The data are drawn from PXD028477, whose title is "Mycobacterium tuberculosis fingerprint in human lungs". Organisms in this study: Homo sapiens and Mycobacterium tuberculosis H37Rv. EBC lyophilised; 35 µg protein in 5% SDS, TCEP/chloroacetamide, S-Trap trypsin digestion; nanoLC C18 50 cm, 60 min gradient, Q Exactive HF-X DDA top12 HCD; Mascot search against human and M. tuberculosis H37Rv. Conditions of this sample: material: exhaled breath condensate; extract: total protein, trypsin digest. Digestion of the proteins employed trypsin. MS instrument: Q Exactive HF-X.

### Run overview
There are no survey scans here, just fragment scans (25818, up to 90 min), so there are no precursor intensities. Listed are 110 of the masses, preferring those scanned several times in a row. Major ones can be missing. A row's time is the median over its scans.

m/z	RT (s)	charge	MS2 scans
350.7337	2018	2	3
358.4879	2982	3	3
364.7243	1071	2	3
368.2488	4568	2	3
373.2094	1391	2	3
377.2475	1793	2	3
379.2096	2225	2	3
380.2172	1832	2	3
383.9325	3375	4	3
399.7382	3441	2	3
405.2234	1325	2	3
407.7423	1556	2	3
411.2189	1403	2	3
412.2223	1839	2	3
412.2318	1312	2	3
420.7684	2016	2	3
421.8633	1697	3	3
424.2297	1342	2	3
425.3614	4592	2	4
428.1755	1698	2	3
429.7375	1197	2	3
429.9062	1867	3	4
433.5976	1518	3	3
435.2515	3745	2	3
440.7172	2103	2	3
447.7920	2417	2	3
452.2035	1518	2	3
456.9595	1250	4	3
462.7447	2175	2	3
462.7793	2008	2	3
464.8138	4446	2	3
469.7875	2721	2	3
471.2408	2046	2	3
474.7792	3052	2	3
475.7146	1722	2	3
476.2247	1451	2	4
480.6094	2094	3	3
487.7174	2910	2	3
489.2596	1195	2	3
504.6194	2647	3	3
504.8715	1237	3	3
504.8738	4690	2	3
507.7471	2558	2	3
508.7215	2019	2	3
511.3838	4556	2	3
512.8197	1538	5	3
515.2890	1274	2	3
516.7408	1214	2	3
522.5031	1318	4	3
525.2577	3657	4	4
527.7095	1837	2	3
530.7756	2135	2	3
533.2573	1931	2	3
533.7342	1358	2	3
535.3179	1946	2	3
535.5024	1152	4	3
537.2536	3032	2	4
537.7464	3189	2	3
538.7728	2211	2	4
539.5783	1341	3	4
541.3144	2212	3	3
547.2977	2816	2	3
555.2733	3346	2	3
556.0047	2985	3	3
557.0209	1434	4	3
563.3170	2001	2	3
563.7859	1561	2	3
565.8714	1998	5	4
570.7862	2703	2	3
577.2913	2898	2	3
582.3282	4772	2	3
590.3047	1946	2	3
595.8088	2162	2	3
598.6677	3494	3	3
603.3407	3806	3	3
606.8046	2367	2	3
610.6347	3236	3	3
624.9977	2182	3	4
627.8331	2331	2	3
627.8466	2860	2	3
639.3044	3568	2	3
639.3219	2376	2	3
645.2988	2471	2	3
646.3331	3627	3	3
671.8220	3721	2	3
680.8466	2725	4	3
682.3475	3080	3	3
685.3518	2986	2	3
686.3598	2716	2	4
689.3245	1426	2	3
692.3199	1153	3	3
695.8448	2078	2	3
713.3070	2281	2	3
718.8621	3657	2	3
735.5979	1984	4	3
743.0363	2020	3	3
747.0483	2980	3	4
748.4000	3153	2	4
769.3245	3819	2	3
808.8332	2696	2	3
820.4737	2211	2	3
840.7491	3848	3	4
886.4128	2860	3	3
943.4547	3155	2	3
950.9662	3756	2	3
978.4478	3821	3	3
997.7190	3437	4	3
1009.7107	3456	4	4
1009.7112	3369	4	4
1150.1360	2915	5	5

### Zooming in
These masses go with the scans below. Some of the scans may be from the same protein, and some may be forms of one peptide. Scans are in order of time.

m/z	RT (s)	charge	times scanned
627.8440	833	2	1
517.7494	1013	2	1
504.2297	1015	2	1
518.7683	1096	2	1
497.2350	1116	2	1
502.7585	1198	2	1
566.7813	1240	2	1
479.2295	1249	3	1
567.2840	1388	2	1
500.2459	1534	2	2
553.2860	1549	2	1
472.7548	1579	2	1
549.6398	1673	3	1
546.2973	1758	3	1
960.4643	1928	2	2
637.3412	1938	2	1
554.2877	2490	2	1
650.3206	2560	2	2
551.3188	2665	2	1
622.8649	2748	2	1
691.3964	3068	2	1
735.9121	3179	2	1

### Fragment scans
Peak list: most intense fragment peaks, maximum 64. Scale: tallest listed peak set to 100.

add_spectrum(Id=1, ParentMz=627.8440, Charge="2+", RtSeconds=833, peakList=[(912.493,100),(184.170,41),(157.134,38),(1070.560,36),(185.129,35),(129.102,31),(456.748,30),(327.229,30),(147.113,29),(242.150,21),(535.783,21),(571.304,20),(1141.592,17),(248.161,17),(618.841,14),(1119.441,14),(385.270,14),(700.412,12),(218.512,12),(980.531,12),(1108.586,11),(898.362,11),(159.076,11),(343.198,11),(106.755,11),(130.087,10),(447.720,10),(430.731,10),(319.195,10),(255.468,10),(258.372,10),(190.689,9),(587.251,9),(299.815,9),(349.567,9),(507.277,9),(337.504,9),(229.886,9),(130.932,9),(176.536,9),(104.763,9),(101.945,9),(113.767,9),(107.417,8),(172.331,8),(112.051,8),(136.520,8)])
Matched peaks:
- y1 +K, 147.113
- y2 +T, 248.161
- y3 +A, 319.195
- y6 +RPQ, 700.412
- y8 +PD, 912.493
- y8²⁺, 456.748
- y9²⁺ +T, 507.277
- y10 +G, 1070.560
- y10²⁺, 535.783
- y11 +A, 1141.592
- y11²⁺, 571.304
- b2 +LA, 185.129
- b3 +G, 242.150
- b4 +T, 343.198
- b11, 1108.586
- y1-H2O, 129.102
- y1-NH3, 130.087
- a2, 157.134
- p-H2O²⁺, 618.841
- GT internal, 159.076
ID: LAGTPDRPQATK, 99%
Source protein: Probable lipoprotein LppU (lppU, I6XFA6, Mycobacterium tuberculosis)

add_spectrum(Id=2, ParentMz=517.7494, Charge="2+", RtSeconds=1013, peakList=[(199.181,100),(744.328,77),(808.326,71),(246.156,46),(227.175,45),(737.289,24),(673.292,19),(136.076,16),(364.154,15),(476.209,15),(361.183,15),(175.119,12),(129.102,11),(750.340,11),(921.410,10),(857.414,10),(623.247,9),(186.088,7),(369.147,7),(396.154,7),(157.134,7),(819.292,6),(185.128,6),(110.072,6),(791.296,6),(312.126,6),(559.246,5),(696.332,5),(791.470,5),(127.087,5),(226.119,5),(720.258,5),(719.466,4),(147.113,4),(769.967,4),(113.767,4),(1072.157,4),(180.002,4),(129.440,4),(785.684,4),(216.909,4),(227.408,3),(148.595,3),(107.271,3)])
Matched peaks:
- y1 +R, 175.119
- y2 +A, 246.156
- y3 +D, 361.183
- y4 +D, 476.209
- y5 +M(ox), 623.247
- y5²⁺, 312.126
- y6 +N, 737.289
- y6²⁺, 369.147
- y7 +A, 808.326
- y8 +L, 921.410
- b2 +LL, 227.175
- y5-CH4SO, 559.246
- y6-CH4SO, 673.292
- y6-NH3, 720.258
- y7-CH4SO, 744.328
- y7-NH3, 791.296
- y7-NH3²⁺, 396.154
- y8-CH4SO, 857.414
- a2, 199.181
- LA-CO internal, 157.134
- LA internal, 185.128
- AN internal, 186.088
ID: LLANM(ox)DDAR, 99%
Source protein: 3-oxoacyl-[acyl-carrier-protein] reductase [NADH] (fabG4, I6Y778, Mycobacterium tuberculosis)

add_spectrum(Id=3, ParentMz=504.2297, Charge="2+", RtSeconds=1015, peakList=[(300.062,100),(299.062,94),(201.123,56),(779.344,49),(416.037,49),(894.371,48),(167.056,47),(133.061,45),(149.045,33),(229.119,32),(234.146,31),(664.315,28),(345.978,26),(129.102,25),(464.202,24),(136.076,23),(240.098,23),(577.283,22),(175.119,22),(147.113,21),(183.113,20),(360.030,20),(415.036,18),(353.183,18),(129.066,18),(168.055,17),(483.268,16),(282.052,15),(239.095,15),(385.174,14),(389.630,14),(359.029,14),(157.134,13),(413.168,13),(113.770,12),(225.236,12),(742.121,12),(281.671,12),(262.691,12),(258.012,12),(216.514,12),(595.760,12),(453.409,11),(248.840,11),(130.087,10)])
Matched peaks:
- y1 +K, 147.113
- y2 +S, 234.146
- y4 +DD, 464.202
- y5 +I, 577.283
- y6 +S, 664.315
- y7 +D, 779.344
- y8 +D, 894.371
- b2 +LD, 229.119
- y1-H2O, 129.102
- y1-NH3, 130.087
- b4-H2O, 413.168
- a2, 201.123
ID: LDDSIDDSK, 99%
Source protein: Possible conserved lipoprotein LppH (lppH, I6YGJ4, Mycobacterium tuberculosis)

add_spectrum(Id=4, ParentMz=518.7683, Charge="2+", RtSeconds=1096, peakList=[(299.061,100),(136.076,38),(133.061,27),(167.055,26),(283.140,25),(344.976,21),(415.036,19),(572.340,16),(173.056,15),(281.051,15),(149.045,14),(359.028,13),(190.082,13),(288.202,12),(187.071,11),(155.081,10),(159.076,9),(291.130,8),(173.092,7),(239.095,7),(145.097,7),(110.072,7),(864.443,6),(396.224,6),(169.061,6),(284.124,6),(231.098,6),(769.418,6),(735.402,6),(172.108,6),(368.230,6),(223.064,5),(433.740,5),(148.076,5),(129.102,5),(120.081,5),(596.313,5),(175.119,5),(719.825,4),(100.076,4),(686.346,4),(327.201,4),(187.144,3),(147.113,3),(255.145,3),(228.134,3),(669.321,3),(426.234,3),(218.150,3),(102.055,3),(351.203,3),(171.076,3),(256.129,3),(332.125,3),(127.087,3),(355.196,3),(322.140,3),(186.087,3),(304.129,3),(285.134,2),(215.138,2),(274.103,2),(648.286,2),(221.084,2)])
Matched peaks:
- y1 +K, 147.113
- y2 +A, 218.150
- y6, 572.340
- y7 +Y, 735.402
- y8 +E, 864.443
- b2 +AT, 173.092
- y1-H2O, 129.102
- b2-H2O, 155.081
- b3-H2O, 284.124
- a2, 145.097
- imm E, 102.055
- imm Y, 136.076
ID: ATEYPSAVAK, 99%
Source protein: Large ribosomal subunit protein uL22 (rplV, P9WHC1, Mycobacterium tuberculosis)

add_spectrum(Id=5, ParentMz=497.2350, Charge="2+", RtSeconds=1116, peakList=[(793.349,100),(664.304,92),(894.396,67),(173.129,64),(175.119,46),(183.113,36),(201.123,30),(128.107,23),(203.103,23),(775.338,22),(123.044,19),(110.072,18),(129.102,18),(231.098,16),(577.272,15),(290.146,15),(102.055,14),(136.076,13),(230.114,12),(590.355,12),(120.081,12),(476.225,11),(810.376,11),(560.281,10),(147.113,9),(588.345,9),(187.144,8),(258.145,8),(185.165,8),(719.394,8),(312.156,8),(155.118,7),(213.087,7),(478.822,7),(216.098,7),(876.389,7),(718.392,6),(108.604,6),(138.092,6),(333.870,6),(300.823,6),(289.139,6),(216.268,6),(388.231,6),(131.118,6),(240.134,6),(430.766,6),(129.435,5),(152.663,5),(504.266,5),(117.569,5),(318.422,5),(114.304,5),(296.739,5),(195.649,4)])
Matched peaks:
- y1 +R, 175.119
- y2 +D, 290.146
- y3 +W, 476.225
- y4 +T, 577.272
- y4²⁺, 289.139
- y5 +S, 664.304
- y6 +E, 793.349
- y7 +T, 894.396
- b2 +VT, 201.123
- y6-H2O, 775.338
- y7-H2O, 876.389
- b2-H2O, 183.113
- b3-H2O, 312.156
- a2, 173.129
- TE-CO internal, 203.103
- TE-H2O internal, 213.087
- TE internal, 231.098
- imm E, 102.055
ID: VTESTWDR, 99%
Source protein: Conserved protein (Rv2778c, I6Y1P2, Mycobacterium tuberculosis)

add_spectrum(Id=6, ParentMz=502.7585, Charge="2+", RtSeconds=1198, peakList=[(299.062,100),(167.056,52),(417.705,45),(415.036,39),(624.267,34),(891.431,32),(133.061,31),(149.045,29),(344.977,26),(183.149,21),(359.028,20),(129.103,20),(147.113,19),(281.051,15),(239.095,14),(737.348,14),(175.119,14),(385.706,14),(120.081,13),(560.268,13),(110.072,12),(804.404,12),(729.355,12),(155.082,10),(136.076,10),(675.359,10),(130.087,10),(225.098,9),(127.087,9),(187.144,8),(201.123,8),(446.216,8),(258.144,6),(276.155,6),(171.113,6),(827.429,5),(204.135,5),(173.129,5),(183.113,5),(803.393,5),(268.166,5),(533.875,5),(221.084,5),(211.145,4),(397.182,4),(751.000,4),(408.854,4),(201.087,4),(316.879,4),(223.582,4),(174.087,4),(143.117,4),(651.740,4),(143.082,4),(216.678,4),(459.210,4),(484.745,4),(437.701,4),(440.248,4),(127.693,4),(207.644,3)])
Matched peaks:
- y1 +K, 147.113
- y2 +G, 204.135
- y6, 624.267
- y7 +I, 737.348
- y8²⁺ +P, 417.705
- y9 +G, 891.431
- y9²⁺, 446.216
- b2 +IG, 171.113
- b3 +P, 268.166
- y1-H2O, 129.103
- y1-NH3, 130.087
- y6-CH4SO, 560.268
- y8-CH4SO²⁺, 385.706
- y9-CH4SO, 827.429
- y9-NH3²⁺, 437.701
- a2, 143.117
ID: IGPIGM(ox)SEGK, 99%
Source protein: a variant or close relative of Probable ribonucleotide transport ATP-binding protein mkl (mkl, P9WQL5, Mycobacterium tuberculosis)

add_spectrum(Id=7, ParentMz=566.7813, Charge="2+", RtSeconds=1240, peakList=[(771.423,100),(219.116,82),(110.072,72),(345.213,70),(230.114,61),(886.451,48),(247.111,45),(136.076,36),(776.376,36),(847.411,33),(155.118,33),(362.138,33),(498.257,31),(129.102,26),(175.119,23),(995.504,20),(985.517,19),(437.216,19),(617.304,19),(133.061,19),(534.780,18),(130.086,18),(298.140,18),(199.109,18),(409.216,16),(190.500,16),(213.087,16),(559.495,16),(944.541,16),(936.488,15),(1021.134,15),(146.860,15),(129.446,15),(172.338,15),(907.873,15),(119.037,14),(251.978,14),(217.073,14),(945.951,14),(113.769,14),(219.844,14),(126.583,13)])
Matched peaks:
- y3 +PTK, 345.213
- y7, 771.423
- y8 +D, 886.451
- y9 +V, 985.517
- b2 +M(ox)V, 247.111
- b3 +D, 362.138
- y1-H2O, 129.102
- y1-NH3, 130.086
- b3-CH4SO, 298.140
- a2, 219.116
- p-CH4SO²⁺, 534.780
ID: M(ox)VDPSIEPTK, 90%
Source protein: Alpha/beta hydrolase (Rv0272c, P95229, Mycobacterium tuberculosis)

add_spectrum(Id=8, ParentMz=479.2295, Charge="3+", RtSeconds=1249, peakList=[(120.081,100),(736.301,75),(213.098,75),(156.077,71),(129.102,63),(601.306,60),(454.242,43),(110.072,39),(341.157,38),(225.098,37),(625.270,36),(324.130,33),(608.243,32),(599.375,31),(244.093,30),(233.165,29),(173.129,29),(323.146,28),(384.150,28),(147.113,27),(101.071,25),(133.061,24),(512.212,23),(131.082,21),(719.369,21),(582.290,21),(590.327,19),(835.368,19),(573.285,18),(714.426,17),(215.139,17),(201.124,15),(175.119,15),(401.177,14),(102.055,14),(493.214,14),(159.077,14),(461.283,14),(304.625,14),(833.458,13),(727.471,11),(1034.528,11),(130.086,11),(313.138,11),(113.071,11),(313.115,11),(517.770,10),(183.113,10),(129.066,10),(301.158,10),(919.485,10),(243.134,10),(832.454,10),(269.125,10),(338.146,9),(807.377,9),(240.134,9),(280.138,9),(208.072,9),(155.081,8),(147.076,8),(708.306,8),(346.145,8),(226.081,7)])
Matched peaks:
- y1 +H, 156.077
- y2 +G, 213.098
- y3 +Q, 341.157
- y4 +I, 454.242
- y5 +F, 601.306
- y5²⁺, 301.158
- b2 +SH, 225.098
- b6, 493.214
- b7 +D, 608.243
- b7²⁺, 304.625
- b8 +Q, 736.301
- b9 +V, 835.368
- y3-H2O, 323.146
- y3-NH3, 324.130
- a8, 708.306
- a9, 807.377
- PG internal, 155.081
- DQ internal, 244.093
- PGGG internal, 269.125
- PGGGD internal, 384.150
- PGGGDQ internal, 512.212
- imm Q, 101.071
- imm H, 110.072
- imm F, 120.081
ID: SHPGGGDQVFIQGH, 99%
Source protein: Pyruvate dehydrogenase E1 component (aceE, P9WIS9, Mycobacterium tuberculosis)

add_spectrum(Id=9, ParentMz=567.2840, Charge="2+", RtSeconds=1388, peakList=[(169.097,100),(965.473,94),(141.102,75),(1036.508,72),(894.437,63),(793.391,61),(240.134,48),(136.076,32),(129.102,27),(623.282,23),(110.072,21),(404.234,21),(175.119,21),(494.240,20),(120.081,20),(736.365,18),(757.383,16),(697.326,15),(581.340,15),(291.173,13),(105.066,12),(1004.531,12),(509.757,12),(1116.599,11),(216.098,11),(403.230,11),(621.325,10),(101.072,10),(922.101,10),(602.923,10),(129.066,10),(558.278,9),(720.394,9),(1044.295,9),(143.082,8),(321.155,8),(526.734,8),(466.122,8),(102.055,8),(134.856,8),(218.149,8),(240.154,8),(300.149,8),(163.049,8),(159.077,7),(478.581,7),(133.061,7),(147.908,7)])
Matched peaks:
- y1 +R, 175.119
- y4 +STM, 494.240
- y5 +E, 623.282
- y6 +L, 736.365
- y7 +G, 793.391
- y8 +T, 894.437
- y9 +A, 965.473
- y10 +A, 1036.508
- b2 +PA, 169.097
- b3 +A, 240.134
- y10-H2O²⁺, 509.757
- a2, 141.102
- p-H2O²⁺, 558.278
- AA internal, 143.082
- TG internal, 159.077
- imm E, 102.055
ID: PAATGLESTMR, 99%
Source protein: 3-oxoacyl-[acyl-carrier-protein] reductase [NADH] (fabG4, I6Y778, Mycobacterium tuberculosis)

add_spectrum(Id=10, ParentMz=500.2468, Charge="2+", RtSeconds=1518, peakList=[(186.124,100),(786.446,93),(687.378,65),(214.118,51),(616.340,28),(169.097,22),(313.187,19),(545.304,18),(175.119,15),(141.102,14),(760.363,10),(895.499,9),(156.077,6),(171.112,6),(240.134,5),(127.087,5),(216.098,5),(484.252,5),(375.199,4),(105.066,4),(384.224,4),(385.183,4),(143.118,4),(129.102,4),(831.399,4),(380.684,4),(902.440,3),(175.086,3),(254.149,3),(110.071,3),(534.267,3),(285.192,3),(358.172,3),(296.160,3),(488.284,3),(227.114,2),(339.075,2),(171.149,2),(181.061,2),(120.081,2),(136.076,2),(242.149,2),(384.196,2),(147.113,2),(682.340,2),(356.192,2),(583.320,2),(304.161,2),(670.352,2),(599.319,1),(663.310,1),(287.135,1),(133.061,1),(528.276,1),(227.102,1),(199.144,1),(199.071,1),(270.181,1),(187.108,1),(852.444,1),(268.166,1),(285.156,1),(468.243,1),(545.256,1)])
Matched peaks:
- y1 +R, 175.119
- y4 +FPD, 534.267
- y5 +E, 663.310
- y6 +P, 760.363
- y6²⁺, 380.684
- y7 +A, 831.399
- y8 +A, 902.440
- b2 +PA, 169.097
- b3 +A, 240.134
- a2, 141.102
- imm F, 120.081
ID: PAAPEFPDR, 85%
Source protein: 3-hydroxyacyl-thioester dehydratase Y (htdY, I6YBZ8, Mycobacterium tuberculosis)

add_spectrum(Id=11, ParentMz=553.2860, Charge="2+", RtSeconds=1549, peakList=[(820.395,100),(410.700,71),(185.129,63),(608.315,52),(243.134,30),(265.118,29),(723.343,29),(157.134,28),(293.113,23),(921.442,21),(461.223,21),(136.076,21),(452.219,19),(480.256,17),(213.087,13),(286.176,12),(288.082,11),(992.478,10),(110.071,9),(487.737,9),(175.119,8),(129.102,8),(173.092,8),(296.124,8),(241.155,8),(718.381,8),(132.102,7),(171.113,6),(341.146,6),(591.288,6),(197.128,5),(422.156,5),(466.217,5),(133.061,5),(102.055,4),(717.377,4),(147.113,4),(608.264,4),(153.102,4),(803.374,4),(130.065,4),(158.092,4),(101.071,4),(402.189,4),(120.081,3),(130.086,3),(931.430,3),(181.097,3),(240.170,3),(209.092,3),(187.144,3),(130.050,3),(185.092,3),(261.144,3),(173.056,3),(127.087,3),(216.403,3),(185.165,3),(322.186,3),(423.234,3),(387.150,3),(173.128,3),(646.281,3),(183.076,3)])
Matched peaks:
- y1 +R, 175.119
- y3 +FT, 423.234
- y4 +G, 480.256
- y5 +Q, 608.315
- y6 +D, 723.343
- y7 +P, 820.395
- y7²⁺, 410.700
- y8 +T, 921.442
- y8²⁺, 461.223
- y9 +A, 992.478
- b2 +LA, 185.129
- b3 +T, 286.176
- y1-NH3, 158.092
- y5-NH3, 591.288
- y7-NH3, 803.374
- y7-NH3²⁺, 402.189
- y8-H2O²⁺, 452.219
- y9-H2O²⁺, 487.737
- a2, 157.134
- AT internal, 173.092
- PD-CO internal, 185.092
- PD internal, 213.087
- PDQ internal, 341.146
- PDQGFT internal, 646.281
- imm Q, 101.071
- imm F, 120.081
ID: LATPDQGFTR, 99%
Source protein: Aldo-keto reductase Rv2971 (Rv2971, P9WQA5, Mycobacterium tuberculosis)

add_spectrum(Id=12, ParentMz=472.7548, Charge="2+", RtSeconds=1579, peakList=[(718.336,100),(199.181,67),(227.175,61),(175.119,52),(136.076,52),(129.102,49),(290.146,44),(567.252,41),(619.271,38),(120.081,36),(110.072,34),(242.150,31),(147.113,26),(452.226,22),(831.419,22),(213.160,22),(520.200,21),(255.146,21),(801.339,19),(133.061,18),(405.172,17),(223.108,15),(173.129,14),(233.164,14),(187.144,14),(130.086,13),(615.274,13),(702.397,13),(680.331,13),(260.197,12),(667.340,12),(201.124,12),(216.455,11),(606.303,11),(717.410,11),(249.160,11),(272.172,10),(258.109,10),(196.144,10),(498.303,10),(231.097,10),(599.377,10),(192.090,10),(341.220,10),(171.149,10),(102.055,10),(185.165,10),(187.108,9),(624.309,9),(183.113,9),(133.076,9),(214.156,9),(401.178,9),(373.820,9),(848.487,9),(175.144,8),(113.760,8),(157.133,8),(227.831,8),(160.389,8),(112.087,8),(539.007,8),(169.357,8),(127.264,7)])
Matched peaks:
- y1 +R, 175.119
- y2 +D, 290.146
- y3 +D, 405.172
- y4 +D, 520.200
- y5 +V, 619.271
- y6 +V, 718.336
- y7 +L, 831.419
- b2 +IL, 227.175
- a2, 199.181
- imm R-NH3, 112.087
ID: ILVVDDDR, 99%
Source protein: Response regulator MprA (mprA, P9WGM9, Mycobacterium tuberculosis)

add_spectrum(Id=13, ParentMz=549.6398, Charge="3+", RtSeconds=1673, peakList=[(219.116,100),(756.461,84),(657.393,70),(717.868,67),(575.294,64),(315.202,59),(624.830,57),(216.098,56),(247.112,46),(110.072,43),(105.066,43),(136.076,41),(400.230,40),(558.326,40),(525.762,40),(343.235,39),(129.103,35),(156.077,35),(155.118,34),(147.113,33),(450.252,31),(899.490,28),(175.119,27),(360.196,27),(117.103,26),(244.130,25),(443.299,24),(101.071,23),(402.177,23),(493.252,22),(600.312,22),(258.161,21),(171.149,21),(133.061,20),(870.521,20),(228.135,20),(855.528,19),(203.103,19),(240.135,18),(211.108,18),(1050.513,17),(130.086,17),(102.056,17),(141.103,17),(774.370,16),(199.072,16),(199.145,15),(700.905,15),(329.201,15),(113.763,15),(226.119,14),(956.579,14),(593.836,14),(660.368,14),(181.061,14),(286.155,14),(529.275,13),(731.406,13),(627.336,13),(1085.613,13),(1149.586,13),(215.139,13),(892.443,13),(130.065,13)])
Matched peaks:
- y1 +K, 147.113
- y3 +PA, 315.202
- y4 +K, 443.299
- y5 +D, 558.326
- y6 +V, 657.393
- y6²⁺, 329.201
- y7 +V, 756.461
- y8 +V, 855.528
- y9 +T, 956.579
- y10 +E, 1085.613
- y11²⁺ +T, 593.836
- y13²⁺ +LT, 700.905
- b2 +M(ox)V, 247.112
- b3 +L, 360.196
- y1-H2O, 129.103
- y1-NH3, 130.086
- b6-CH4SO, 627.336
- b7-H2O, 774.370
- a2, 219.116
- imm E, 102.056
ID: M(ox)VLTTETVVVDKPAK, 99%
Source protein: Chaperonin GroEL 1 (groEL1, P9WPE9, Mycobacterium tuberculosis)

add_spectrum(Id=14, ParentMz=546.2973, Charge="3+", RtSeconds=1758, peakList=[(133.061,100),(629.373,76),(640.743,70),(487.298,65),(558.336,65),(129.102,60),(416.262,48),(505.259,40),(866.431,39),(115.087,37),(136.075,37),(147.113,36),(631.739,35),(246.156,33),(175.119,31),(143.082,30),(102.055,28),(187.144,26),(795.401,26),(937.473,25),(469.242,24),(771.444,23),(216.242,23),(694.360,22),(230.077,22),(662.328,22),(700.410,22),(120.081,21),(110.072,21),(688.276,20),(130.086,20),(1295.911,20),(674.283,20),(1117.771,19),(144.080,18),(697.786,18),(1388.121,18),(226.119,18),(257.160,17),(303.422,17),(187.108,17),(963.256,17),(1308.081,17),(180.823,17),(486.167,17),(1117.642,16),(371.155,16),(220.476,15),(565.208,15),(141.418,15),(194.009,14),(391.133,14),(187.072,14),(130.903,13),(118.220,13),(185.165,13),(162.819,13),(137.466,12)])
Matched peaks:
- y1 +R, 175.119
- y4 +AAV, 416.262
- y5 +A, 487.298
- y6 +A, 558.336
- y7 +A, 629.373
- y8 +A, 700.410
- y9 +A, 771.444
- b8, 795.401
- b9 +A, 866.431
- b10 +A, 937.473
- b10²⁺, 469.242
- y2-NH3, 257.160
- PDSA internal, 371.155
ID: KAPQPDSAAAAAAAAAVR, 90%
Source protein: Uncharacterized PPE family protein PPE3 (PPE3, P9WI45, Mycobacterium tuberculosis)

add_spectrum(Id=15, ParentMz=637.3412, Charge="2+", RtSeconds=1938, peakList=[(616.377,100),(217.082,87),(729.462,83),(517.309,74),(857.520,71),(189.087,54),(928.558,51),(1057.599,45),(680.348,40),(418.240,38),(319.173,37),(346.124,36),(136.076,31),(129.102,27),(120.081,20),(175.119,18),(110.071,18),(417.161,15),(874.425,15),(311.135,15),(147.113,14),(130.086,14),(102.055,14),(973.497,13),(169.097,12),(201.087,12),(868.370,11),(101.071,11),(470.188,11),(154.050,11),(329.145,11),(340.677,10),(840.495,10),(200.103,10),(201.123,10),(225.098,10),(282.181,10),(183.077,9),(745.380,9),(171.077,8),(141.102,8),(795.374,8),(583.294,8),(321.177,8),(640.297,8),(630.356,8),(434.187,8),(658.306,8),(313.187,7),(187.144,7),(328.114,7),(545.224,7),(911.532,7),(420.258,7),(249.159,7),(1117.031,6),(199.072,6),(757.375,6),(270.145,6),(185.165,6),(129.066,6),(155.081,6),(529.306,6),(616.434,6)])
Matched peaks:
- y1 +R, 175.119
- y3 +GS, 319.173
- y4 +V, 418.240
- y5 +V, 517.309
- y6 +V, 616.377
- y7 +L, 729.462
- y8 +Q, 857.520
- y9 +A, 928.558
- y10 +E, 1057.599
- y10²⁺, 529.306
- b2 +SE, 217.082
- b3 +E, 346.124
- b4 +A, 417.161
- b5 +Q, 545.224
- b6 +L, 658.306
- b7 +V, 757.375
- y8-NH3, 840.495
- y8-H2O²⁺, 420.258
- y9-NH3, 911.532
- b2-H2O, 199.072
- b3-H2O, 328.114
- b6-H2O, 640.297
- a2, 189.087
- EA-H2O internal, 183.077
- AQ internal, 200.103
- EA internal, 201.087
- EAQ-H2O internal, 311.135
- AQL internal, 313.187
- EAQ internal, 329.145
- imm Q, 101.071
- imm E, 102.055
ID: SEEAQLVVVGSR, 99%
Source protein: Universal stress protein Rv2623 (Rv2623, P9WFD7, Mycobacterium tuberculosis)

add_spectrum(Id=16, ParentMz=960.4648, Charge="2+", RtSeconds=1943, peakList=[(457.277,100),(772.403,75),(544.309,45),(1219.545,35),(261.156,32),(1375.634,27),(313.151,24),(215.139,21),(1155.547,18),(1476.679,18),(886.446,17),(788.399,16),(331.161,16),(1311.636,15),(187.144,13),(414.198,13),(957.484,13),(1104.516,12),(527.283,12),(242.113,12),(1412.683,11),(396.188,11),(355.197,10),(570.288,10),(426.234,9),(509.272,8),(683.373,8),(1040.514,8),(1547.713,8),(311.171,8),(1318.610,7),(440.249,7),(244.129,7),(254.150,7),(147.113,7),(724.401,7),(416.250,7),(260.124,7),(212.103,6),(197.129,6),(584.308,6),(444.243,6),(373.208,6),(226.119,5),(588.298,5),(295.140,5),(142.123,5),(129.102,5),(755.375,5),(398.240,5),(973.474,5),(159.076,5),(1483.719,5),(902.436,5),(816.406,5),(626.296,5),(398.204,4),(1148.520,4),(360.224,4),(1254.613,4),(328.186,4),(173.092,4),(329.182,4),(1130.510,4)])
Matched peaks:
- y1 +K, 147.113
- y2 +N, 261.156
- y3 +V, 360.224
- y4 +P, 457.277
- y5 +S, 544.309
- y7 +PM, 772.403
- y8 +N, 886.446
- y9 +A, 957.484
- y10 +M(ox), 1104.516
- y11 +D, 1219.545
- y12 +V, 1318.610
- y13 +G, 1375.634
- y14 +T, 1476.679
- y15 +A, 1547.713
- b2 +IT, 215.139
- b4 +GT, 373.208
- b5 +A, 444.243
- b9, 816.406
- b12 +M(ox)AN, 1148.520
- y1-H2O, 129.102
- y2-NH3, 244.129
- y4-NH3, 440.249
- y7-NH3, 755.375
- y10-CH4SO, 1040.514
- y11-CH4SO, 1155.547
- y12-CH4SO, 1254.613
- y13-CH4SO, 1311.636
- y14-CH4SO, 1412.683
- y15-CH4SO, 1483.719
- b2-H2O, 197.129
- b3-H2O, 254.150
- b4-H2O, 355.197
- b5-H2O, 426.234
- b6-H2O, 527.283
- b7-H2O, 584.308
- b8-H2O, 683.373
- b12-H2O, 1130.510
- a2, 187.144
- a5, 416.250
- TG internal, 159.076
- TA internal, 173.092
- NP internal, 212.103
- TGT-H2O internal, 242.113
- TGT internal, 260.124
- PVN internal, 311.171
- ATGV internal, 329.182
- TGTA internal, 331.161
- SPVN internal, 398.204
- PMSPVN internal, 626.296
ID: ITGTATGVDM(ox)ANPMSPVNK, 99%
Source protein: Lipoprotein LpqH (lpqH, P9WK61, Mycobacterium tuberculosis)

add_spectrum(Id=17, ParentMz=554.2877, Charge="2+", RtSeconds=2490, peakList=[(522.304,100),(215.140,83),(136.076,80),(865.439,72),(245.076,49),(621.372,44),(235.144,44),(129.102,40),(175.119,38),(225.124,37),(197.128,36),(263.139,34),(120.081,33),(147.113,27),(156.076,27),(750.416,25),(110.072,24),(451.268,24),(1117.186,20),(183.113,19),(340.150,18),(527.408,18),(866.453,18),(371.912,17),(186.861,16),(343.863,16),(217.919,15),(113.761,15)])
Matched peaks:
- y1 +R, 175.119
- y3 +YL, 451.268
- y4 +A, 522.304
- y5 +V, 621.372
- y6 +E, 750.416
- y7 +D, 865.439
- b2-H2O, 225.124
- b3-H2O, 340.150
- a2, 215.140
- DE internal, 245.076
- imm Y, 136.076
ID: ELDEVAYLR, 99%
Source protein: Transcriptional repressor NrdR (nrdR, P9WIZ1, Mycobacterium tuberculosis)

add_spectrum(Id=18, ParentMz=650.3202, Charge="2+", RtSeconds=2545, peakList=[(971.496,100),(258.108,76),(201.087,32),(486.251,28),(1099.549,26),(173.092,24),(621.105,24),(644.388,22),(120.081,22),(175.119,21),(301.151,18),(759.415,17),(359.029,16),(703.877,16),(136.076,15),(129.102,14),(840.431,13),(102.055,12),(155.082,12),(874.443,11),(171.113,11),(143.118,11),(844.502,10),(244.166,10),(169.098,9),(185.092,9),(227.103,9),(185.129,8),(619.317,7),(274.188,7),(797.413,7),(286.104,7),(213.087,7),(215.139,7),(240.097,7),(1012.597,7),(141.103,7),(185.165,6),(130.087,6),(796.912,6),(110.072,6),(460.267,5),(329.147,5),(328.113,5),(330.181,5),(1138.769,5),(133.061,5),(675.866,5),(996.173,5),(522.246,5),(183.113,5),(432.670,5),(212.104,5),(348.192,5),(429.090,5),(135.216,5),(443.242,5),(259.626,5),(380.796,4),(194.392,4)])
Matched peaks:
- y1 +R, 175.119
- y2 +V, 274.188
- y3 +W, 460.267
- y5 +AL, 644.388
- y6 +D, 759.415
- y7 +D, 874.443
- y8 +P, 971.496
- y8²⁺, 486.251
- y10 +GA, 1099.549
- b2 +AE, 201.087
- b3 +G, 258.108
- b4 +A, 329.147
- y3-NH3, 443.242
- b3-H2O, 240.097
- a2, 173.092
- a4, 301.151
- AP-CO internal, 141.103
- AP internal, 169.098
- PD-CO internal, 185.092
- AL internal, 185.129
- PD internal, 213.087
- PDD internal, 328.113
- imm E, 102.055
ID: AEGAPDDALWVR, 99%
Source protein: Long-chain-fatty-acid--AMP ligase FadD32 (fadD32, O53580, Mycobacterium tuberculosis)

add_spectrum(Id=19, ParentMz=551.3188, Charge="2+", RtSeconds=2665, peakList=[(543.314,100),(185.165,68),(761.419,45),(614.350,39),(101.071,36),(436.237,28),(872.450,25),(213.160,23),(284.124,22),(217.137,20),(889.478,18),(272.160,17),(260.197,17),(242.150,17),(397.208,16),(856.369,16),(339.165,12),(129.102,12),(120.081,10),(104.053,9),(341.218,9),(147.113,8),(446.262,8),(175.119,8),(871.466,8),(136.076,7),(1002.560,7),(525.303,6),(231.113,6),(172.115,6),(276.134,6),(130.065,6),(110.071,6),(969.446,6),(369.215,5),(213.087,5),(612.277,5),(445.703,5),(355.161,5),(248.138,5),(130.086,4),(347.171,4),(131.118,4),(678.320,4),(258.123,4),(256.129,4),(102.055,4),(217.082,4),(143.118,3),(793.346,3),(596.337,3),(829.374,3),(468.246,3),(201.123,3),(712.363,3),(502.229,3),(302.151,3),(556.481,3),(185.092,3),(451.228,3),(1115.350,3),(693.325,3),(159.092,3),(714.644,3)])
Matched peaks:
- y1 +K, 147.113
- y2 +L, 260.197
- y4 +GE, 446.262
- y5 +P, 543.314
- y5²⁺, 272.160
- y6 +A, 614.350
- y7 +F, 761.419
- y8 +Q, 889.478
- y9 +L, 1002.560
- b2 +VL, 213.160
- b3 +Q, 341.218
- y1-H2O, 129.102
- y1-NH3, 130.086
- y5-H2O, 525.303
- y6-H2O, 596.337
- y8-H2O, 871.466
- y8-NH3, 872.450
- y8-H2O²⁺, 436.237
- a2, 185.165
- LQ internal, 242.150
- QF-CO internal, 248.138
- QF internal, 276.134
- PGE internal, 284.124
- QFA internal, 347.171
- APGE internal, 355.161
- PGEL internal, 397.208
- imm Q, 101.071
- imm E, 102.055
- imm F, 120.081
ID: VLQFAPGELK, 99%
Source protein: Lipoprotein LpqN (lpqN, O53780, Mycobacterium tuberculosis)

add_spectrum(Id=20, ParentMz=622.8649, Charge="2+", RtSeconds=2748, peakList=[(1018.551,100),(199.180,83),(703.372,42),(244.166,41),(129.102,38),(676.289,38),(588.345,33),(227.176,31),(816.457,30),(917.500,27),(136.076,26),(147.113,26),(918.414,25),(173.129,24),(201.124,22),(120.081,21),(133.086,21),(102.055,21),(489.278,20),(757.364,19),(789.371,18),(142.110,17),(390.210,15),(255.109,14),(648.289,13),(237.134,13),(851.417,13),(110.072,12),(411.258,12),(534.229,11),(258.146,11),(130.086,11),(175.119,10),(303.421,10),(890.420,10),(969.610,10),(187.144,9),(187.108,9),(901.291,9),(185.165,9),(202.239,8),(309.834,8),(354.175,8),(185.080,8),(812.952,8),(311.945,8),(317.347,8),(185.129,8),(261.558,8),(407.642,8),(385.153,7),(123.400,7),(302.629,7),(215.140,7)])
Matched peaks:
- y1 +R, 175.119
- y4 +SAG, 390.210
- y5 +V, 489.278
- y6 +V, 588.345
- y7 +D, 703.372
- y8 +L, 816.457
- y9 +T, 917.500
- y10 +T, 1018.551
- b2 +II, 227.176
- b4-H2O, 411.258
- a2, 199.180
- VSA internal, 258.146
ID: IITTLDVVSAGR, 99%
Source protein: Possible oxidoreductase (Rv1855c, P95159, Mycobacterium tuberculosis)

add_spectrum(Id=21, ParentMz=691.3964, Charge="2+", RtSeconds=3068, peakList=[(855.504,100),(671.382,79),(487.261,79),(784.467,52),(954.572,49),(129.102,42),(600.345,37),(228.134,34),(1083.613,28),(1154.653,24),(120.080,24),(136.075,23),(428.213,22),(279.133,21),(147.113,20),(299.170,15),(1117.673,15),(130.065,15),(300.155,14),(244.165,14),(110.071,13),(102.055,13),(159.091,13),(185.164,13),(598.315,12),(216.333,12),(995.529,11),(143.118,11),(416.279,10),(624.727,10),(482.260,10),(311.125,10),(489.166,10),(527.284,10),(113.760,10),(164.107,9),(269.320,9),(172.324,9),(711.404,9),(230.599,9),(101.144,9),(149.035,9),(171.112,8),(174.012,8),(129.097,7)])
Matched peaks:
- y5, 487.261
- y6 +L, 600.345
- y7 +A, 671.382
- y8 +L, 784.467
- y9 +A, 855.504
- y10 +V, 954.572
- y11 +E, 1083.613
- y12 +A, 1154.653
- b3 +AGV, 228.134
- b4 +A, 299.170
- b5 +E, 428.213
- b6 +V, 527.284
- b7 +A, 598.315
- b8 +L, 711.404
- VA-CO internal, 143.118
- VA internal, 171.112
- VAE internal, 300.155
- imm E, 102.055
ID: AGVAEVALALPSAGR, 99%
Source protein: Conserved protein (Rv2161c, O06216, Mycobacterium tuberculosis)

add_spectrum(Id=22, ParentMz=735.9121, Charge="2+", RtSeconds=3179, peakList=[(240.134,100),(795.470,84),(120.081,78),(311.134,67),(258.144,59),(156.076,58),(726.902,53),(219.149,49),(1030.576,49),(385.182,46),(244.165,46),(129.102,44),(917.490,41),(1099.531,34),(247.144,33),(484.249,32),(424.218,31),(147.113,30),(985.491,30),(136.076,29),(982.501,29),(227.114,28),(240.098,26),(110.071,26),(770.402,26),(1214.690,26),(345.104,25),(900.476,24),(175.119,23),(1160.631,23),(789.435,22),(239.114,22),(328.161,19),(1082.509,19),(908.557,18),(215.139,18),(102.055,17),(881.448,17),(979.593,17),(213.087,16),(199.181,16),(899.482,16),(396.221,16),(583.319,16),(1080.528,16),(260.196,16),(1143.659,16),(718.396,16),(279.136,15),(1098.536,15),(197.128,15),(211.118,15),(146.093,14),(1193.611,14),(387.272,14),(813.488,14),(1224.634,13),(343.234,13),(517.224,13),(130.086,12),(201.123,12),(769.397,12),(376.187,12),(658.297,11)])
Matched peaks:
- y1 +K, 147.113
- y2 +I, 260.196
- y6, 718.396
- y7 +A, 789.435
- y8 +Q, 917.490
- y9 +L, 1030.576
- y10 +L, 1143.659
- y11 +A, 1214.690
- b3 +QQA, 328.161
- b10, 1098.536
- y1-H2O, 129.102
- y1-NH3, 130.086
- y8-H2O, 899.482
- b2-H2O, 239.114
- b2-NH3, 240.098
- b3-NH3, 311.134
- b4-NH3, 424.218
- b10-H2O, 1080.528
- b11-H2O, 1193.611
- p-H2O²⁺, 726.902
- imm E, 102.055
ID: QQALLQATDELIK, 99%
Source protein: Conserved protein (Rv0464c, O53749, Mycobacterium tuberculosis)

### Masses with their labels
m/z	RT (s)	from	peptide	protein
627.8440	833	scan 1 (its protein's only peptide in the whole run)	LAGTPDRPQATK	lppU (rests on one peptide)
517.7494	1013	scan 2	LLANM(ox)DDAR	fabG4
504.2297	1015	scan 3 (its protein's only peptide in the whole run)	LDDSIDDSK	lppH (rests on one peptide)
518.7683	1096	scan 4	ATEYPSAVAK	rplV
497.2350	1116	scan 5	VTESTWDR	Conserved protein (I6Y1P2)
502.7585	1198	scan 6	IGPIGM(ox)SEGK	a variant or close relative of mkl
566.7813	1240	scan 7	M(ox)VDPSIEPTK	Alpha/beta hydrolase (P95229)
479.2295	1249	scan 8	SHPGGGDQVFIQGH	aceE
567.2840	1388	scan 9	PAATGLESTMR	fabG4
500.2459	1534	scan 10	PAAPEFPDR	htdY
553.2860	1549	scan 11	LATPDQGFTR	Rv2971
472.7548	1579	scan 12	ILVVDDDR	mprA
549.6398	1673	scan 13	M(ox)VLTTETVVVDKPAK	groEL1
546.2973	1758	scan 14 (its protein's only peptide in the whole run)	KAPQPDSAAAAAAAAAVR	PPE3 (rests on one peptide)
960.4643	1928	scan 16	ITGTATGVDM(ox)ANPMSPVNK	lpqH
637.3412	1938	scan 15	SEEAQLVVVGSR	Rv2623
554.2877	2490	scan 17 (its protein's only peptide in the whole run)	ELDEVAYLR	nrdR (rests on one peptide)
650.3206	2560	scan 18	AEGAPDDALWVR	fadD32
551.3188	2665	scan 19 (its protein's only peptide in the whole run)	VLQFAPGELK	lpqN (rests on one peptide)
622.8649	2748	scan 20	IITTLDVVSAGR	Possible oxidoreductase (P95159)
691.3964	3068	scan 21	AGVAEVALALPSAGR	Conserved protein (O06216)
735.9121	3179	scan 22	QQALLQATDELIK	Conserved protein (O53749)

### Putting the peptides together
- Scans 2 and 9: 2 peptides of 3-oxoacyl-[acyl-carrier-protein] reductase [NADH] (fabG4, I6Y778, Mycobacterium tuberculosis). These scans cover residues 169-179 and 303-311 of its 454 residues.